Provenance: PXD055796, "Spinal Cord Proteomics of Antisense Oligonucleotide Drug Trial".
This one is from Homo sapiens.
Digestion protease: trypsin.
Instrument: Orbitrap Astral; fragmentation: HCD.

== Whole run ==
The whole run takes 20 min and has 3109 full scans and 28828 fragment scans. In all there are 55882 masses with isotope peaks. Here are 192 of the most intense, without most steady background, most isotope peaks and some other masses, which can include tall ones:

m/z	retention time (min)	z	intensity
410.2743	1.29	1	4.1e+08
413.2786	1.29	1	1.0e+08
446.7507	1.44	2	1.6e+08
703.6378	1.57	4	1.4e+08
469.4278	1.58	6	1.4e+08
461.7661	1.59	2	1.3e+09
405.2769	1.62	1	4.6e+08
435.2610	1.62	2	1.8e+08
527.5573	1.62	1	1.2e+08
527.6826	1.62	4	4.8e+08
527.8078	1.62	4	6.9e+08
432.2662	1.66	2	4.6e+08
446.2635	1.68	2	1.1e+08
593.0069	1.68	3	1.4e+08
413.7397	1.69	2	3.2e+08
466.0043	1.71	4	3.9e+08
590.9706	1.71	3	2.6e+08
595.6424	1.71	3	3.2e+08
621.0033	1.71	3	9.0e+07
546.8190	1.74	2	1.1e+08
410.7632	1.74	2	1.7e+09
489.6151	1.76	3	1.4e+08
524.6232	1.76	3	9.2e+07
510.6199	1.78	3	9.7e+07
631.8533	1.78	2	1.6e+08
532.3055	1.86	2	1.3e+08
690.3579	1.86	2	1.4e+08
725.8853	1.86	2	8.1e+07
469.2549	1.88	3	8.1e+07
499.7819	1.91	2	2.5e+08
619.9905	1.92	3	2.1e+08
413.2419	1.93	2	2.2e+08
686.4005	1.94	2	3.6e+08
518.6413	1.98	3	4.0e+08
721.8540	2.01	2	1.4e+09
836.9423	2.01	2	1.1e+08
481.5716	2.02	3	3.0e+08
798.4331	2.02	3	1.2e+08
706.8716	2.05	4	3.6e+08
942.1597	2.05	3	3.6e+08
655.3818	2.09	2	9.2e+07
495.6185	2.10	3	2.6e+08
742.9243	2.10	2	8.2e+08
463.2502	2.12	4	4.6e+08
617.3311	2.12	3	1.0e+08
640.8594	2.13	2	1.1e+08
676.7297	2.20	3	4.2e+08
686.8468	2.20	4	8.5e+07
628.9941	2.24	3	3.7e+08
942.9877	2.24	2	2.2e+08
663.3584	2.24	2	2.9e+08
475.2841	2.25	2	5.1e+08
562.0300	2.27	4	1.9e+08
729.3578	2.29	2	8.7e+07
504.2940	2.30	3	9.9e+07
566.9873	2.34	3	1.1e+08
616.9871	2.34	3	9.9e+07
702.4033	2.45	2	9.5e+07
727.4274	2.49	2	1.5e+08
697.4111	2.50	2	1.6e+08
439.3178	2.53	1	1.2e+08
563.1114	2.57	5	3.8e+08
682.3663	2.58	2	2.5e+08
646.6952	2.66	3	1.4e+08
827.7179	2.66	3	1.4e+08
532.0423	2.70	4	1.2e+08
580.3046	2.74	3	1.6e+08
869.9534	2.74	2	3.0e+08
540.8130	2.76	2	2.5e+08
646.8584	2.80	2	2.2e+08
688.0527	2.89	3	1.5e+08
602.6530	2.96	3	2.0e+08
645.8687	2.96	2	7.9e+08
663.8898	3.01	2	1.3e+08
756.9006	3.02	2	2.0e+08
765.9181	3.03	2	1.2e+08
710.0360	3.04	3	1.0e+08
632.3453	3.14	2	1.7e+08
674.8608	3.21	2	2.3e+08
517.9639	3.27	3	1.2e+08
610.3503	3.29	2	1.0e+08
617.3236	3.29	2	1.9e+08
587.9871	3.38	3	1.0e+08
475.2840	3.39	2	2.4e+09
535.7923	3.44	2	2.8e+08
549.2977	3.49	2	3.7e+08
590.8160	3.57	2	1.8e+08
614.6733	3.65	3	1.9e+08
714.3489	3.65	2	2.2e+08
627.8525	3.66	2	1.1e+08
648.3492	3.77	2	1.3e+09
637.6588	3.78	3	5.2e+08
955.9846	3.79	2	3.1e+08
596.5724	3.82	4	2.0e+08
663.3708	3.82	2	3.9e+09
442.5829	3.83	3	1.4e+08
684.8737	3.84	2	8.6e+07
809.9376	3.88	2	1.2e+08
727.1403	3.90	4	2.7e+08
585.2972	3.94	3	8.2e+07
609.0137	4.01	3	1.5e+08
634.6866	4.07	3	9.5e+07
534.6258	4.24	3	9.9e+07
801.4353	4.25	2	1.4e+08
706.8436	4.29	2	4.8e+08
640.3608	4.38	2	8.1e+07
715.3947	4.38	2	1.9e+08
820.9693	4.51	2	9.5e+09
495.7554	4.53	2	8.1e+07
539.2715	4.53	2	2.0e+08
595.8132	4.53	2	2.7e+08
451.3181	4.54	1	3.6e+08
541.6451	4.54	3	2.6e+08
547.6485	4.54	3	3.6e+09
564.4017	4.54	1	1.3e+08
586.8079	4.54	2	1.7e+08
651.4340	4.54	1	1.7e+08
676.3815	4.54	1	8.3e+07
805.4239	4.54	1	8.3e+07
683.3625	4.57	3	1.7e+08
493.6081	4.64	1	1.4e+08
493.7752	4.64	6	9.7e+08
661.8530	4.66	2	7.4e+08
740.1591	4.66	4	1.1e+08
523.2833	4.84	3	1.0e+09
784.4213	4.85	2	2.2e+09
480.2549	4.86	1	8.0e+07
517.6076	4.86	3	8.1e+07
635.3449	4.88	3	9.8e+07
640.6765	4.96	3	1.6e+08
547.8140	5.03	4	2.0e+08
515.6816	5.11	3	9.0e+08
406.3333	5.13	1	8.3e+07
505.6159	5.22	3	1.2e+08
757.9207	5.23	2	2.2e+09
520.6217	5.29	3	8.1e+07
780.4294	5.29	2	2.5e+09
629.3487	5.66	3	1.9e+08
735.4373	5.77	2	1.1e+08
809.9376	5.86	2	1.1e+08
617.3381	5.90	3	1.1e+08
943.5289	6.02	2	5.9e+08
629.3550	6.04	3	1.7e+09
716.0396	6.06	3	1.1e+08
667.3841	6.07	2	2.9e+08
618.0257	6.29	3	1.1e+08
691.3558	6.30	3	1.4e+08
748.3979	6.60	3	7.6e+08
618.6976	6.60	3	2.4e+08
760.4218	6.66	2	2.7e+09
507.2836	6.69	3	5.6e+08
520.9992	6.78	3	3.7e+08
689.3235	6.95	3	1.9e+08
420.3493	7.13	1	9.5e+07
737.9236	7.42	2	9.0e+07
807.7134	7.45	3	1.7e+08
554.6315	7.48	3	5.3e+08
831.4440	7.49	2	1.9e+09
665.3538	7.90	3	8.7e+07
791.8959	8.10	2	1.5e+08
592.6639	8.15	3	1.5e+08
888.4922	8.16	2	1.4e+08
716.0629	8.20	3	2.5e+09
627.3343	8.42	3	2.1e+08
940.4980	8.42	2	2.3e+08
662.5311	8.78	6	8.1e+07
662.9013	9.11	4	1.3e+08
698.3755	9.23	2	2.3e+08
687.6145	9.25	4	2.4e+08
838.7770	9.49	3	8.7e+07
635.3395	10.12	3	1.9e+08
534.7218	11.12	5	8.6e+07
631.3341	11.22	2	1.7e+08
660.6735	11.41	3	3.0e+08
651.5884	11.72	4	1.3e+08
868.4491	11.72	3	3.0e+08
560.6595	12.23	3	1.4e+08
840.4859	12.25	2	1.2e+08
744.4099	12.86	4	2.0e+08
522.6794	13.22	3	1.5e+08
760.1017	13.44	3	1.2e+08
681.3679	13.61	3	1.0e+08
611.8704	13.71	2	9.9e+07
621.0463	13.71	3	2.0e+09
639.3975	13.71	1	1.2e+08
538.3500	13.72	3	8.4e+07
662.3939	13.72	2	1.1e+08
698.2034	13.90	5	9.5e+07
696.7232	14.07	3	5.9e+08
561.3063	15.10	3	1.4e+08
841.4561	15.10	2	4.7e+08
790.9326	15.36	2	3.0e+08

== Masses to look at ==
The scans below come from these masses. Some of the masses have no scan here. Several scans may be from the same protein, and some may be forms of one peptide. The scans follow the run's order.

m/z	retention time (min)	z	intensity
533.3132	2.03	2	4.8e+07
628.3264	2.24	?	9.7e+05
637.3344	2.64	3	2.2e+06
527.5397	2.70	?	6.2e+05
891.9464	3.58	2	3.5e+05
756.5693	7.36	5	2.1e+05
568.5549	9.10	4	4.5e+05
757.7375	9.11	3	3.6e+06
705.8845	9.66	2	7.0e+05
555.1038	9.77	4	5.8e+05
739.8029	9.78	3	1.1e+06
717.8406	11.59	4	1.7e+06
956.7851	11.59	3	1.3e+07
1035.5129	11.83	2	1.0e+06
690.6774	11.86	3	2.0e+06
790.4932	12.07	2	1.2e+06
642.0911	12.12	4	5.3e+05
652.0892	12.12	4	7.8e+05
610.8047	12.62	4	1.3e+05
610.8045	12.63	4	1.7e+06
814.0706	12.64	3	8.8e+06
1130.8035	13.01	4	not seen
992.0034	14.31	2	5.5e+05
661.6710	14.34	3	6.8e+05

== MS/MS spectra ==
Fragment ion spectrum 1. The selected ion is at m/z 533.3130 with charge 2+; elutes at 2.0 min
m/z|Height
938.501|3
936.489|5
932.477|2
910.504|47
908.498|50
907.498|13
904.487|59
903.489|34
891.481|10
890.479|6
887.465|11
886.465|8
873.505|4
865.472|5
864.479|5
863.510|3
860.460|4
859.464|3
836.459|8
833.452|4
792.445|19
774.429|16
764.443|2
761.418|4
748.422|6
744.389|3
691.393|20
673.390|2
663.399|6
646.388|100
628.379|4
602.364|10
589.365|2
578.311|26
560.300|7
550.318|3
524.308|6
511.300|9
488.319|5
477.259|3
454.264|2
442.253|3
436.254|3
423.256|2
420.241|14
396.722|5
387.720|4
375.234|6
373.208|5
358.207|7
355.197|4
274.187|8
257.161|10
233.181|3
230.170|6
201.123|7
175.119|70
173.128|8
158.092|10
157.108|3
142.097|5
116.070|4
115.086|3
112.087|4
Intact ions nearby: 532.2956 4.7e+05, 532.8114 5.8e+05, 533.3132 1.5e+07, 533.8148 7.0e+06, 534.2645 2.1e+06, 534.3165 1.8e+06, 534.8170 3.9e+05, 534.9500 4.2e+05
Peptide call: (tmtpro)-DGTITVR
Conf.: very strong, 99%
Runners-up: nothing close
From: Filamin-C (FLNC, Q14315)
Peak annotations: {"y6": 646.388, "y1": 175.119, "b3": 578.311, "b4": 691.393, "b5": 792.445, "b5-H2O": 774.429, "b1": 420.241, "y1-NH3": 158.092, "y2-NH3": 257.161, "TV-CO internal": 173.128, "y2": 274.187, "TV internal": 201.123, "b3-H2O": 560.300, "y3-NH3": 358.207, "p-H2O^2": 524.308, "a4": 663.399, "y3": 375.234, "y4": 488.319, "GTIT internal": 373.208, "b6-H2O": 873.505, "y6-H2O": 628.379, "immonium R-NH3": 112.087, "a3": 550.318, "b2": 477.259, "y1-H2O": 157.108, "y5": 589.365, "a5": 764.443, "b4-H2O": 673.390}

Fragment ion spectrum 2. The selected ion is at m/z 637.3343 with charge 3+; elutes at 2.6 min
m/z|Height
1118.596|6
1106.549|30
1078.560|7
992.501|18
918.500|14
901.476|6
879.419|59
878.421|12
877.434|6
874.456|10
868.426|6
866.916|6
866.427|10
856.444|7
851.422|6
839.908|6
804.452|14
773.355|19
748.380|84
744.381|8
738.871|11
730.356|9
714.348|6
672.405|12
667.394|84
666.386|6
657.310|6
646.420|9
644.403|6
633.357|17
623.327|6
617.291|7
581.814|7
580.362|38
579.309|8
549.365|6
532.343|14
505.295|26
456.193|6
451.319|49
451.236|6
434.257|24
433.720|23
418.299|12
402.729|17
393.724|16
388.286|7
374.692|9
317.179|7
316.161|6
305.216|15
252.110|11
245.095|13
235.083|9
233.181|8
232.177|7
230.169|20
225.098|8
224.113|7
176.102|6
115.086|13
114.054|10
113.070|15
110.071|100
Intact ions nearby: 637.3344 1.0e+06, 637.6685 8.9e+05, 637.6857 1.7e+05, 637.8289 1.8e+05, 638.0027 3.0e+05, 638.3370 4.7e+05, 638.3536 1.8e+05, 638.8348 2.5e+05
Peptide call: (tmtpro)-EAQDMLNHSEK(tmtpro)
Conf.: very strong, 99%
Runners-up: nothing close
From: Rho-associated protein kinase 1 (ROCK1, Q13464)
Peak annotations: {"immonium H": 110.071, "b4": 748.380, "y3": 667.394, "b5": 879.419, "y1": 451.319, "y2": 580.362, "b7": 1106.549, "b2": 505.295, "b1": 434.257, "b6": 992.501, "y4^2": 402.729, "b3": 633.357, "y4-H2O^2": 393.724, "whole tag": 305.216, "y5": 918.500, "y4": 804.452, "NH internal": 252.110, "y10^2": 738.871, "HS internal": 225.098, "y7^2": 581.814, "NH-CO internal": 224.113, "b9-NH3^2": 657.310, "y5-NH3": 901.476, "a5": 851.422, "y5-NH3^2": 451.236}

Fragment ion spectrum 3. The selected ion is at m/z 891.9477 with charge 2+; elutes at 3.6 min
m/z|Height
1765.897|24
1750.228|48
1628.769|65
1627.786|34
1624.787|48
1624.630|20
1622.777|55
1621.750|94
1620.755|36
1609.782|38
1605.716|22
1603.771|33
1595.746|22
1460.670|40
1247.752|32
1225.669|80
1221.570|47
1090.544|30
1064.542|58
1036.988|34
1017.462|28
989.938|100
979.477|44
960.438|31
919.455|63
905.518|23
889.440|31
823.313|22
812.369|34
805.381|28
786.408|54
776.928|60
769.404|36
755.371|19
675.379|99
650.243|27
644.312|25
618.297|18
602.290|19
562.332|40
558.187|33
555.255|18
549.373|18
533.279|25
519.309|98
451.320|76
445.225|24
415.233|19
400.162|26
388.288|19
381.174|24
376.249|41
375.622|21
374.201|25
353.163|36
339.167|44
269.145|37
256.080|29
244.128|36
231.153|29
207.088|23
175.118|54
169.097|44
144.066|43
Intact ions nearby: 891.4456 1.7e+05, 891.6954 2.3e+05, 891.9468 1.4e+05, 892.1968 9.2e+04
Peptide call: (tmtpro)-AWSSQDEVSTNVR
Conf.: very strong, 99%
Runners-up: nothing close
From: Pleckstrin homology domain-containing family G member 3 (PLEKHG3, A1L390)
Peak annotations: {"y6": 675.379, "y8": 919.455, "y7-H2O": 786.408, "y1": 175.118, "y11": 1221.570, "b6": 979.477, "b1": 376.249, "b2": 562.332, "y11-H2O^2": 602.290}

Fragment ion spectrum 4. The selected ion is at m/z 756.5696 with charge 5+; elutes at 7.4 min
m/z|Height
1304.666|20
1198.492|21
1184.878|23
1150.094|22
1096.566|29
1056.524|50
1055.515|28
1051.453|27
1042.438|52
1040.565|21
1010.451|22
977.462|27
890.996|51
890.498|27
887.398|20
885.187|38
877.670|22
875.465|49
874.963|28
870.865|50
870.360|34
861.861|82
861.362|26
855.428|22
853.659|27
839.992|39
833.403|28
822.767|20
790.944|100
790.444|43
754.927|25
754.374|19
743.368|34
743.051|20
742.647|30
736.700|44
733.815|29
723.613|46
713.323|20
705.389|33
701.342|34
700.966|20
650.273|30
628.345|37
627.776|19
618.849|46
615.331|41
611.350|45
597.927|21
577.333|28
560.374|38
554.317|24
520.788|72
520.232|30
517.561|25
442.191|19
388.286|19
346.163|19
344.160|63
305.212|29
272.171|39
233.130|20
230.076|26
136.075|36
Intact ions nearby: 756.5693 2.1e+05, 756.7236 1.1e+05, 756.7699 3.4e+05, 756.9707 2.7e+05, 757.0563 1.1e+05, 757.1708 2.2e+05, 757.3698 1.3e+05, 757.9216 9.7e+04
Peptide call: DNGDGTHTVHYTPATDGPYTVAVK(tmtpro)YADQEVPR
Conf.: strong, 90%
Runners-up: nothing close
From: Filamin-C (FLNC, Q14315)
Peak annotations: {"b17-NH3^2": 861.861, "b20-NH3^2": 1042.438, "y13^2 13C": 890.996, "b17^2 13C": 870.865, "y11^2": 790.444, "y2": 272.171, "y5": 628.345, "immonium Y": 136.075, "b17^2": 870.360, "y6": 743.368, "y9^2": 705.389, "b14^2": 733.815, "whole tag": 305.212, "y8": 977.462, "y13^2": 890.498, "b17-H2O^2": 861.362, "b2": 230.076, "y10^2": 754.927, "y16-NH3^2": 1040.565, "b20^3": 700.966, "PATDG internal": 442.191}

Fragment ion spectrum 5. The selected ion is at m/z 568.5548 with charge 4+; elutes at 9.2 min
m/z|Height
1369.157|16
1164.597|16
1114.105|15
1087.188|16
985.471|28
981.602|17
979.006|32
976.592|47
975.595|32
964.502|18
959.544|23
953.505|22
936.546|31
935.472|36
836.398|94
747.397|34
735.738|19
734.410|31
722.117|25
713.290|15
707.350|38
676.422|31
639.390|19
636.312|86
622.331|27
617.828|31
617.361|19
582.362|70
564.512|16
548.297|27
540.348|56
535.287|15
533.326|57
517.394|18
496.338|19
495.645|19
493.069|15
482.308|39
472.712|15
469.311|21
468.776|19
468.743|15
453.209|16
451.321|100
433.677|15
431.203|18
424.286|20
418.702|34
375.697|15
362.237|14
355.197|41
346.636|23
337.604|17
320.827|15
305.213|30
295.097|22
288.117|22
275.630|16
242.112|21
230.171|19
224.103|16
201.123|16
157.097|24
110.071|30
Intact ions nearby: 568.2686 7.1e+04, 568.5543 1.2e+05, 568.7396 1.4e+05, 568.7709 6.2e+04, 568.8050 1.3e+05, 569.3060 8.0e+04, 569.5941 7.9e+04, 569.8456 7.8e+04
Peptide call: (tmtpro)-SEDAEVLDATPSGIMK(tmtpro)
Conf.: strong, 90%
Runners-up: nothing close
From: WD repeat-containing protein 44 (WDR44, Q5JSH3)
Peak annotations: {"y1": 451.321, "b5": 836.398, "b3": 636.312, "y2": 582.362, "PSGI internal": 355.197, "b4": 707.350, "b6": 935.472, "y6": 936.546, "whole tag": 305.213, "DAT internal": 288.117, "PSG internal": 242.112, "y6^2": 468.776, "PSG-H2O internal": 224.103}

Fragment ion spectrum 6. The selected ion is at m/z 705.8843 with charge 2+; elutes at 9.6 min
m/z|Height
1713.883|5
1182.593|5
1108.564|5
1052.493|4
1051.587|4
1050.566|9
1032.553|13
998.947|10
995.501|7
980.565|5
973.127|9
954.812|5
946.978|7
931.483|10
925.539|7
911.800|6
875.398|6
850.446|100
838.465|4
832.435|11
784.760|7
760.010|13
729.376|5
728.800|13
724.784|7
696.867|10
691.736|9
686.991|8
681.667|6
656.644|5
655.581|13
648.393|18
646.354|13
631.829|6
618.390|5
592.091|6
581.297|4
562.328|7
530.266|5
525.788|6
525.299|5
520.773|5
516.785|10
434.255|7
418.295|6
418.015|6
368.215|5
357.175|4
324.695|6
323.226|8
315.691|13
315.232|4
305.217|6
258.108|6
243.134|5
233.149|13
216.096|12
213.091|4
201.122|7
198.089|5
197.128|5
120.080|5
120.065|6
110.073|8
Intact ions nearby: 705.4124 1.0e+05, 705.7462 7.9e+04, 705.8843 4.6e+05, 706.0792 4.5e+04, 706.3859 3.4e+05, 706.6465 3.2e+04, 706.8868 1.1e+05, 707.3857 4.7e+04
Peptide call: (tmtpro)-ITESDLSQLT
Conf.: very strong, 99%
Runners-up: nothing close
From: Filamin-C (FLNC, Q14315)
Peak annotations: {"b5": 850.446, "b3": 648.393, "b7-H2O": 1032.553, "y2": 233.149, "b5-H2O": 832.435, "b7": 1050.566, "b1": 418.295, "y8-NH3": 875.398, "y1": 120.065}

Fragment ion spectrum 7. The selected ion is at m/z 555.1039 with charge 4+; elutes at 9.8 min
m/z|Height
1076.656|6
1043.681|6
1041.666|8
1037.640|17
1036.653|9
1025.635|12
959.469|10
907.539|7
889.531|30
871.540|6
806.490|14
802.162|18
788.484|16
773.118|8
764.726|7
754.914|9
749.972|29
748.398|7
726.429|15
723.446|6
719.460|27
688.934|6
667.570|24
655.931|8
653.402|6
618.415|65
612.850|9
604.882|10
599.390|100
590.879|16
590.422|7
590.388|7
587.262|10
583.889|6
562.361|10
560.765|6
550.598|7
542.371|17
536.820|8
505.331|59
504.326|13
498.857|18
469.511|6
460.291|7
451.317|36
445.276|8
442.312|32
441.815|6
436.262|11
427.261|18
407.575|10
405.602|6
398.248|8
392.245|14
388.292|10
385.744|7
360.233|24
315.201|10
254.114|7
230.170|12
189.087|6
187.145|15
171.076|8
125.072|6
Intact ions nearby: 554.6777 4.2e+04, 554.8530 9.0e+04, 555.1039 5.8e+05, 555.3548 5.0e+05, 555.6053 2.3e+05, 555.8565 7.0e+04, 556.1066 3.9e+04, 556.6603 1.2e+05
Peptide call: (tmtpro)-SLLTSTINSIK(tmtpro)K(tmtpro)
Conf.: very strong, 99%
Runners-up: nothing close
From: Unconventional myosin-Va (MYO5A, Q9Y4I1)
Peak annotations: {"y5^2": 599.390, "b3": 618.415, "b2": 505.331, "y1": 451.317, "y2^2": 442.312, "b6-H2O": 889.531, "y8^2": 749.972, "b4": 719.460, "y3^2": 498.857, "y4^2": 542.371, "b5-H2O": 788.484, "y5-NH3^2": 590.879, "b1": 392.245, "b5": 806.490, "y6^2": 655.931, "TS-H2O internal": 171.076, "b6": 907.539, "y5-H2O^2": 590.388, "a3": 590.422, "p-H2O^4": 550.598, "TS internal": 189.087}

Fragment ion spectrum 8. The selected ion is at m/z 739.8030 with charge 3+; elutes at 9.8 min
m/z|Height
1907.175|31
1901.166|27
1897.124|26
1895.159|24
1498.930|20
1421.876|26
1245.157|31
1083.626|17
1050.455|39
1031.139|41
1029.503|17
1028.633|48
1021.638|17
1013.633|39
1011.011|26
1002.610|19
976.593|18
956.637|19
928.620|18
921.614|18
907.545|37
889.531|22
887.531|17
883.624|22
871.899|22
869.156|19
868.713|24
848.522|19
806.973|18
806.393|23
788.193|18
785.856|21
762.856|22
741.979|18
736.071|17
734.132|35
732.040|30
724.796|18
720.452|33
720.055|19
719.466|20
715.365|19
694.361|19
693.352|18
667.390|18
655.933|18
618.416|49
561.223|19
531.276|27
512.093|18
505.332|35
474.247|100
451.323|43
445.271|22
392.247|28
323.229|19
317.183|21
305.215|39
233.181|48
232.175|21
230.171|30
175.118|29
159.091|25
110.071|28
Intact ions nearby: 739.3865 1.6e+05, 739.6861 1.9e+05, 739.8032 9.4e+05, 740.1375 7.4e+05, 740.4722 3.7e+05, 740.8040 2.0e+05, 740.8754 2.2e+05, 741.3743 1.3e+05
Same neutral mass as scan 7, in a different charge state and at about the same time. The peaks in common include scan 7's b1, b2, b3, b4, b6, y1 and y6^2.
Peptide call: (tmtpro)-SLLTSTINSIK(tmtpro)K(tmtpro)
Conf.: very strong, 99%
Runners-up: nothing close
From: Unconventional myosin-Va (MYO5A, Q9Y4I1)
Peak annotations: {"b3": 618.416, "y1": 451.323, "whole tag": 305.215, "b6": 907.545, "b2": 505.332, "p-NH3^3": 734.132, "b1": 392.247, "b6-H2O": 889.531, "y2": 883.624, "b4": 719.466, "y10-NH3^2": 848.522, "b7-H2O": 1002.610, "y6^2": 655.933}

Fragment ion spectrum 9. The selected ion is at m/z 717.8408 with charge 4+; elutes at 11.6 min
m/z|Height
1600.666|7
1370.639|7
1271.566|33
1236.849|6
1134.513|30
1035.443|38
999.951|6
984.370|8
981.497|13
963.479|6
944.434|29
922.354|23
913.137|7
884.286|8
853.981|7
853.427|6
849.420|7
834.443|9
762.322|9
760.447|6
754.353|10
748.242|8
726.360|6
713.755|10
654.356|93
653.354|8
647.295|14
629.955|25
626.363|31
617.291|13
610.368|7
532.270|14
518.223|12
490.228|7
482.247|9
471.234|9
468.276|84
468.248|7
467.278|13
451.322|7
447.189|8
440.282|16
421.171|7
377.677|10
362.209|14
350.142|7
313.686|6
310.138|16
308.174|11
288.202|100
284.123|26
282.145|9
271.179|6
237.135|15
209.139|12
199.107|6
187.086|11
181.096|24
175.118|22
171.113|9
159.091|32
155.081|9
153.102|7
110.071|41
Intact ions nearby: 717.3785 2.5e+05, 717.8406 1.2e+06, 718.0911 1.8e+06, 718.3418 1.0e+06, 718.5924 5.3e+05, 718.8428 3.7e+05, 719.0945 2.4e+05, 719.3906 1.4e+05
Peptide call: (tmtpro)-YWPTEPGEYAVHVIC(cam)DDEDIR
Conf.: very strong, 99%
Runners-up: nothing close
From: Filamin-C (FLNC, Q14315)
Peak annotations: {"y2": 288.202, "b2": 654.356, "b1": 468.276, "immonium H": 110.071, "y8": 1035.443, "y10": 1271.566, "immonium W": 159.091, "a2": 626.363, "y9": 1134.513, "y16^2": 944.434, "EPG internal": 284.123, "y16^3": 629.955, "PT-H2O internal": 181.096, "y7": 922.354, "y1": 175.118, "a1": 440.282, "VH internal": 237.135, "y5": 647.295, "y4": 532.270, "b5": 981.497, "PGEYAV internal": 617.291, "VH-CO internal": 209.139, "y8^2": 518.223, "YAVH internal": 471.234, "b4-H2O": 834.443, "AV internal": 171.113, "y6": 762.322, "PG internal": 155.081, "PGEY internal": 447.189, "y11": 1370.639, "GEYA internal": 421.171, "PT internal": 199.107, "b5-H2O": 963.479, "y2-NH3": 271.179, "y17-H2O^2": 999.951}

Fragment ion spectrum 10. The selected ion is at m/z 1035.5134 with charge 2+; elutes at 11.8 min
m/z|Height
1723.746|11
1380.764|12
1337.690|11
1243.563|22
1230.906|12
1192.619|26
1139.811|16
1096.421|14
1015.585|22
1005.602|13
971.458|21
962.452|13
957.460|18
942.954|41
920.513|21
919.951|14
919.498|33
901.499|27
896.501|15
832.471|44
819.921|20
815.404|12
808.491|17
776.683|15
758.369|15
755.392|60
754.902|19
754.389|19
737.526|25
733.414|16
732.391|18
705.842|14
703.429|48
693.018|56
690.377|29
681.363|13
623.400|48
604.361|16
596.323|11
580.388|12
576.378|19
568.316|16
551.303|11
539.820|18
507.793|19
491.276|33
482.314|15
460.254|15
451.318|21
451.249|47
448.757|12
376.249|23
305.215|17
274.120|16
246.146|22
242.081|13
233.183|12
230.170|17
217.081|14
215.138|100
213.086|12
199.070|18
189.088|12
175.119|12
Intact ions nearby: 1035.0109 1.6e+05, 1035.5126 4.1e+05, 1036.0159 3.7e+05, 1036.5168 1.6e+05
Peptide call: (tmtpro)-ADLVESLC(cam)SESTATSPV
Conf.: very strong, 99%
Runners-up: nothing close
From: Tumor necrosis factor receptor superfamily member 16 (NGFR, P08138)
Peak annotations: {"y2": 215.138, "b4": 703.429, "b5": 832.471, "b2": 491.276, "b6": 919.498, "b6-H2O": 901.499, "b8": 1192.619, "b1": 376.249, "whole tag": 305.215, "b3": 604.361}

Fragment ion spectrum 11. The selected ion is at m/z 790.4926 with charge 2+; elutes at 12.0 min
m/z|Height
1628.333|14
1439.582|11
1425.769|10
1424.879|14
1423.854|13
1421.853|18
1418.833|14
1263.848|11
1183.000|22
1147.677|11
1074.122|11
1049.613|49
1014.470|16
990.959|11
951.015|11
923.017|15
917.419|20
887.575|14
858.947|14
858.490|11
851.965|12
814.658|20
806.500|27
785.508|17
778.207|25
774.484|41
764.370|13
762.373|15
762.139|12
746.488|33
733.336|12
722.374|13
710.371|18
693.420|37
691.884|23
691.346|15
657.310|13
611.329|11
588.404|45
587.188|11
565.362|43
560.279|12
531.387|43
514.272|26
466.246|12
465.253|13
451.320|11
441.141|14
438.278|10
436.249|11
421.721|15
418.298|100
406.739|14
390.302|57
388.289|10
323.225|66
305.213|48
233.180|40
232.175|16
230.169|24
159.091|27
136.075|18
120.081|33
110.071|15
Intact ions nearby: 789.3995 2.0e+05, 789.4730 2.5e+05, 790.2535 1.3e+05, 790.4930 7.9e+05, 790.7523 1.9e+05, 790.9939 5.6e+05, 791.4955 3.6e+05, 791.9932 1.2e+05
Peptide call: (tmtpro)-LLGWIQNK(tmtpro)
Conf.: very strong, 99%
Runners-up: nothing close
From: Filamin-C (FLNC, Q14315) (or a close relative)
Peak annotations: {"b1": 418.298, "a1": 390.302, "y6": 1049.613, "whole tag": 305.213, "b3": 588.404, "y2": 565.362, "b2": 531.387, "b4": 774.484, "y3": 693.420, "a4": 746.488, "y4": 806.500, "immonium W": 159.091, "b5": 887.575, "y1": 451.320}

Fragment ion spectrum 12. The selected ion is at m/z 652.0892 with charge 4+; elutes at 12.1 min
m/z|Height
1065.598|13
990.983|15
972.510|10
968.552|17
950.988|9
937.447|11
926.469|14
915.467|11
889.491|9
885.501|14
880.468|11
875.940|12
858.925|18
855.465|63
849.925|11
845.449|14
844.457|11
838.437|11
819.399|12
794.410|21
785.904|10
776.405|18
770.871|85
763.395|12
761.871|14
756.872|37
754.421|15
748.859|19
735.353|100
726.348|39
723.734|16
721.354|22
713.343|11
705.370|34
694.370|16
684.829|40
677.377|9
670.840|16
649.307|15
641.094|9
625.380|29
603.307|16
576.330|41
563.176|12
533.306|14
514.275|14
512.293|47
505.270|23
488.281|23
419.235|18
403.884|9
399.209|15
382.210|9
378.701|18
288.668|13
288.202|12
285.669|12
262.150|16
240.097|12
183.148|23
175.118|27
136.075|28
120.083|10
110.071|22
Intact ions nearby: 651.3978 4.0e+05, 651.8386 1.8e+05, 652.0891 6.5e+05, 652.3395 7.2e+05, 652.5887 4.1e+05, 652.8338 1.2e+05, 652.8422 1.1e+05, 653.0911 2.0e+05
Peptide call: (tmtpro)-EAAEAIEAEGATAPLTELLHSR plus a sodium ion in place of a proton (+21.982 Da), site not determined
Conf.: strong, 90%
Runners-up: nothing close
From: Catenin beta-1 (CTNNB1, P35222)
Peak annotations: {"y7": 855.465, "y4": 512.293, "b3": 576.330, "b4": 705.370, "y5": 625.380, "y1": 175.118, "immonium H": 110.071, "y15^2": 794.410, "y16^2": 858.925, "b5": 776.405, "y7-H2O^2": 419.235, "y8": 968.552, "y2": 262.150, "y3": 399.209, "y6": 754.421, "y9^2": 533.306, "y9": 1065.598, "y17^2": 915.467, "y16-H2O^2": 849.925, "y7-NH3": 838.437, "y15-NH3^2": 785.904, "b6": 889.491, "y18^2": 950.988, "a4": 677.377}

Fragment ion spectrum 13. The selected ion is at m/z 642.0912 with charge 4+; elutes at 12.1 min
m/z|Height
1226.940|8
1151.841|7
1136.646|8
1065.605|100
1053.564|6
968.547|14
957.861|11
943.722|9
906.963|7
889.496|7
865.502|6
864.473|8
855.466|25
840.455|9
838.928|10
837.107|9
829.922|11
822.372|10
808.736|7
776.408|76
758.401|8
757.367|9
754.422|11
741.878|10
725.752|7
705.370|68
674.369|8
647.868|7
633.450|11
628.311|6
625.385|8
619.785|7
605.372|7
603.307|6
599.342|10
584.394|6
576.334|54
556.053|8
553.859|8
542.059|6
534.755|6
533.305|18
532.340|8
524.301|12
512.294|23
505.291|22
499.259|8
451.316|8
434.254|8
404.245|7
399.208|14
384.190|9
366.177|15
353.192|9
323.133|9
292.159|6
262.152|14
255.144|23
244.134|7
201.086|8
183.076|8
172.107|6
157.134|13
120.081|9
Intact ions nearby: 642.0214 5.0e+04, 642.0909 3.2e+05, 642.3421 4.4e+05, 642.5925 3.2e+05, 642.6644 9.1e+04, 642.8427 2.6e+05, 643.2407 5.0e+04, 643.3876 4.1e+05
Relative to scan 12, this peptide measures about 39.99 Da lighter. Shared peaks include that scan's y3, y4, y5, y6, y7, y8, y9 and y9^2. Shifted by that mass, divided by the ion's charge: that scan's y16^2 to 838.928.
Peptide call: (tmtpro)-EAAEAIEAEGAT(-h2o)APLTELLHSR
Conf.: moderate, 80%
Runners-up: nothing close
From: Catenin beta-1 (CTNNB1, P35222), if the peptide is right
Peak annotations: {"y9": 1065.605, "b5": 776.408, "b4": 705.370, "b3": 576.334, "y7": 855.466, "y4": 512.294, "b2": 505.291, "y9^2": 533.305, "y8": 968.547, "y3": 399.208, "y2": 262.152, "y9-H2O^2": 524.301, "y6": 754.422, "y16-H2O^2": 829.922, "y16^2": 838.928, "b1": 434.254, "y10": 1136.646, "b5-H2O": 758.401, "y13^2": 674.369, "AE-H2O internal": 183.076, "y5": 625.385, "AE internal": 201.086, "b6": 889.496}

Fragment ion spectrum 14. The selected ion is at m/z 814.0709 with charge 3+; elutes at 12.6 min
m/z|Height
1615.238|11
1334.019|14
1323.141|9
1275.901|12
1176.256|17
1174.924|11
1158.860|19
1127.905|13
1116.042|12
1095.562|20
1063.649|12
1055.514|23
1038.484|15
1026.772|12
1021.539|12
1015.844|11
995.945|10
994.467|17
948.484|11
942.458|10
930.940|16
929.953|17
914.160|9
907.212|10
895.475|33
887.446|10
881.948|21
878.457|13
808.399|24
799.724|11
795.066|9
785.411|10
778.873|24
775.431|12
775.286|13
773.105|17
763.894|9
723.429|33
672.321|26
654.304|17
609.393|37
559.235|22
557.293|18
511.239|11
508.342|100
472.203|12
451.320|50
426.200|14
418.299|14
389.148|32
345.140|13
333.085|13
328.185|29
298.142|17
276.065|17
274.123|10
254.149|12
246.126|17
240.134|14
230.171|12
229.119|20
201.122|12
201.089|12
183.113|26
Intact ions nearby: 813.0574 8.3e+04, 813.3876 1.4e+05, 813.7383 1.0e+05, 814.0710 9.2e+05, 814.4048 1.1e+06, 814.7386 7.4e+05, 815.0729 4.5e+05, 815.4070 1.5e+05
Peptide call: ISAEGVDIVLDC(cam)LC(cam)GDNTGK(tmtpro)
Conf.: very strong, 99%
Runners-up: nothing close
From: Synaptic vesicle membrane protein VAT-1 homolog-like (VAT1L, Q9HCJ6)
Peak annotations: {"y2": 508.342, "y1": 451.320, "y3": 609.393, "y4": 723.429, "y6": 895.475, "LDC(cam) internal": 389.148, "VDI internal": 328.185, "b7": 672.321, "b2-H2O": 183.113, "p-NH3^3": 808.399, "y11^2": 778.873, "y7": 1055.514, "DI internal": 229.119, "b6": 557.293, "b7-H2O": 654.304, "C(cam)L-CO internal": 246.126, "DC(cam) internal": 276.065, "y7-NH3": 1038.484, "C(cam)GD internal": 333.085, "y6-NH3": 878.457, "SAEG internal": 345.140, "b2": 201.122, "b3-H2O": 254.149, "C(cam)L internal": 274.123, "y14^2": 942.458, "b8": 785.411}

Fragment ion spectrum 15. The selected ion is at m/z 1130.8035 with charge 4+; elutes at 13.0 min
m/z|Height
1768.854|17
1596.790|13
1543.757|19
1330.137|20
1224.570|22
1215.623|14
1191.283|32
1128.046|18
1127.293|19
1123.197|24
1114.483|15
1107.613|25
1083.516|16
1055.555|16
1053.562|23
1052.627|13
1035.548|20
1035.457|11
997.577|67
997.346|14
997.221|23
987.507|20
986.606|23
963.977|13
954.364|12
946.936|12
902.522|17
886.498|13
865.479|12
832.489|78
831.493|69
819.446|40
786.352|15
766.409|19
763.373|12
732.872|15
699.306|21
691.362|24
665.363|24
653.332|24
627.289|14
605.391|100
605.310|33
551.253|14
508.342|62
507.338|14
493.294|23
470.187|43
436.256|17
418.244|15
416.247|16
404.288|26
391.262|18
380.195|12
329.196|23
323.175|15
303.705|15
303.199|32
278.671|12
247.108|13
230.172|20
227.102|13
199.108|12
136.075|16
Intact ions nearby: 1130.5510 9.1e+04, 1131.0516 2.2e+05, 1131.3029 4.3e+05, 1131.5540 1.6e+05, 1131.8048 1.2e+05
Peptide call: (tmtpro)-VTC(cam)TVSTPDGAELDVDVVENHDGTFDIYYTAPEPGK(tmtpro)
Conf.: strong, 90%
Runners-up: nothing close
From: Filamin-C (FLNC, Q14315)
Peak annotations: {"y3": 605.391, "y5": 831.493, "y2": 508.342, "PDGAE internal": 470.187, "y3^2": 303.199, "b1": 404.288, "b3": 665.363, "b7": 1053.562, "y7-H2O^2": 493.294, "b7-H2O": 1035.548, "b4": 766.409, "y6": 902.522, "immonium Y": 136.075, "y5^2": 416.247, "b5": 865.479}

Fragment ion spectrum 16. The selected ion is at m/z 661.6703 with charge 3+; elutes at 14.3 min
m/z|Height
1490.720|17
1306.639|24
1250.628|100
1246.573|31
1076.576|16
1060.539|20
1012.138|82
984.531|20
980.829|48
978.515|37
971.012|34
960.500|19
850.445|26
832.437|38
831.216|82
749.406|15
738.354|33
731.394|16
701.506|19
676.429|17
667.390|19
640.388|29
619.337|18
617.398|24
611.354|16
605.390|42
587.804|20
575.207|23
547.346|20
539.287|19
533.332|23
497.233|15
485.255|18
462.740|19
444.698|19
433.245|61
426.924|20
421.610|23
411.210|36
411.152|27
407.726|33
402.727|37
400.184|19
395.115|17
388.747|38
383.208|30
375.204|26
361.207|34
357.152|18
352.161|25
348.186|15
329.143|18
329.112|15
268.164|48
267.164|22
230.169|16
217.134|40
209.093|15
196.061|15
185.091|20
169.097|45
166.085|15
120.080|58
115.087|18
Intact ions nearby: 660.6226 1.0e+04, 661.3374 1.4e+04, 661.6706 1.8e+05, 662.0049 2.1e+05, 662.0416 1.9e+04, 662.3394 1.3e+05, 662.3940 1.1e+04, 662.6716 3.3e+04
Peptide call: (tmtpro)-VEESTQVGGDPFPAVF
Conf.: strong, 90%
Runners-up: nothing close
From: Filamin-C (FLNC, Q14315)
Peak annotations: {"y4": 433.245, "immonium F": 120.080, "b5-H2O": 832.437, "b6": 978.515, "b5": 850.445, "b10": 1306.639, "b2": 533.332, "b7-NH3": 1060.539, "b6-H2O": 960.500, "b4-H2O": 731.394, "y1": 166.085, "b4": 749.406}

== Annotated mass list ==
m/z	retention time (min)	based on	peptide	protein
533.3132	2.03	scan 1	(tmtpro)-DGTITVR	FLNC
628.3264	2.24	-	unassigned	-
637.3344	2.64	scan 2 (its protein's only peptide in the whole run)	(tmtpro)-EAQDMLNHSEK(tmtpro)	ROCK1 (rests on one peptide)
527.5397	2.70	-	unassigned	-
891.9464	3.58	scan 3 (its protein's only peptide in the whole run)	(tmtpro)-AWSSQDEVSTNVR	PLEKHG3 (rests on one peptide)
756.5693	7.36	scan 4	DNGDGTHTVHYTPATDGPYTVAVK(tmtpro)YADQEVPR	FLNC
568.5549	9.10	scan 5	(tmtpro)-SEDAEVLDATPSGIMK(tmtpro)	WDR44
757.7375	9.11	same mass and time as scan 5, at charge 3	(tmtpro)-SEDAEVLDATPSGIMK(tmtpro)	WDR44
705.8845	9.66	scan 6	(tmtpro)-ITESDLSQLT	FLNC
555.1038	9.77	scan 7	(tmtpro)-SLLTSTINSIK(tmtpro)K(tmtpro)	MYO5A
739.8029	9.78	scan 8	(tmtpro)-SLLTSTINSIK(tmtpro)K(tmtpro)	MYO5A
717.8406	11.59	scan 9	(tmtpro)-YWPTEPGEYAVHVIC(cam)DDEDIR	FLNC
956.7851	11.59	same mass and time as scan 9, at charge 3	(tmtpro)-YWPTEPGEYAVHVIC(cam)DDEDIR	FLNC
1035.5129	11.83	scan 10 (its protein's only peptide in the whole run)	(tmtpro)-ADLVESLC(cam)SESTATSPV	NGFR (rests on one peptide)
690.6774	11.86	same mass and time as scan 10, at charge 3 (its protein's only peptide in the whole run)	(tmtpro)-ADLVESLC(cam)SESTATSPV	NGFR (rests on one peptide)
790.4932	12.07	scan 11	(tmtpro)-LLGWIQNK(tmtpro)	FLNC (or a close relative)
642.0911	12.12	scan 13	(tmtpro)-EAAEAIEAEGAT(-h2o)APLTELLHSR (uncertain)	CTNNB1, if the peptide is right
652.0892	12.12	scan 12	(tmtpro)-EAAEAIEAEGATAPLTELLHSR and a sodium ion in place of a proton (+21.982 Da), position not fixed by the fragments	CTNNB1
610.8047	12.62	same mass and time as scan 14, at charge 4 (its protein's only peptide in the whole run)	ISAEGVDIVLDC(cam)LC(cam)GDNTGK(tmtpro)	VAT1L (rests on one peptide)
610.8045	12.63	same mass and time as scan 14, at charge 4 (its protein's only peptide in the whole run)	ISAEGVDIVLDC(cam)LC(cam)GDNTGK(tmtpro)	VAT1L (rests on one peptide)
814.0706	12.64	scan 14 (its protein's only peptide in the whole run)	ISAEGVDIVLDC(cam)LC(cam)GDNTGK(tmtpro)	VAT1L (rests on one peptide)
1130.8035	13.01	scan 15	(tmtpro)-VTC(cam)TVSTPDGAELDVDVVENHDGTFDIYYTAPEPGK(tmtpro)	FLNC
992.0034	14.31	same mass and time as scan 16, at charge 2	(tmtpro)-VEESTQVGGDPFPAVF	FLNC
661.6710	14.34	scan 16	(tmtpro)-VEESTQVGGDPFPAVF	FLNC

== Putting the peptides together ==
- Scans 1, 4, 6, 9, 11, 15 and 16: 7 peptides of Filamin-C (FLNC, Q14315). These scans cover residues 165-172, 630-650, 1495-1526, 1678-1713, 1819-1825, 1969-1978 and 2207-2222 of its 2725 residues. 1 of the peptides could also come from a close relative.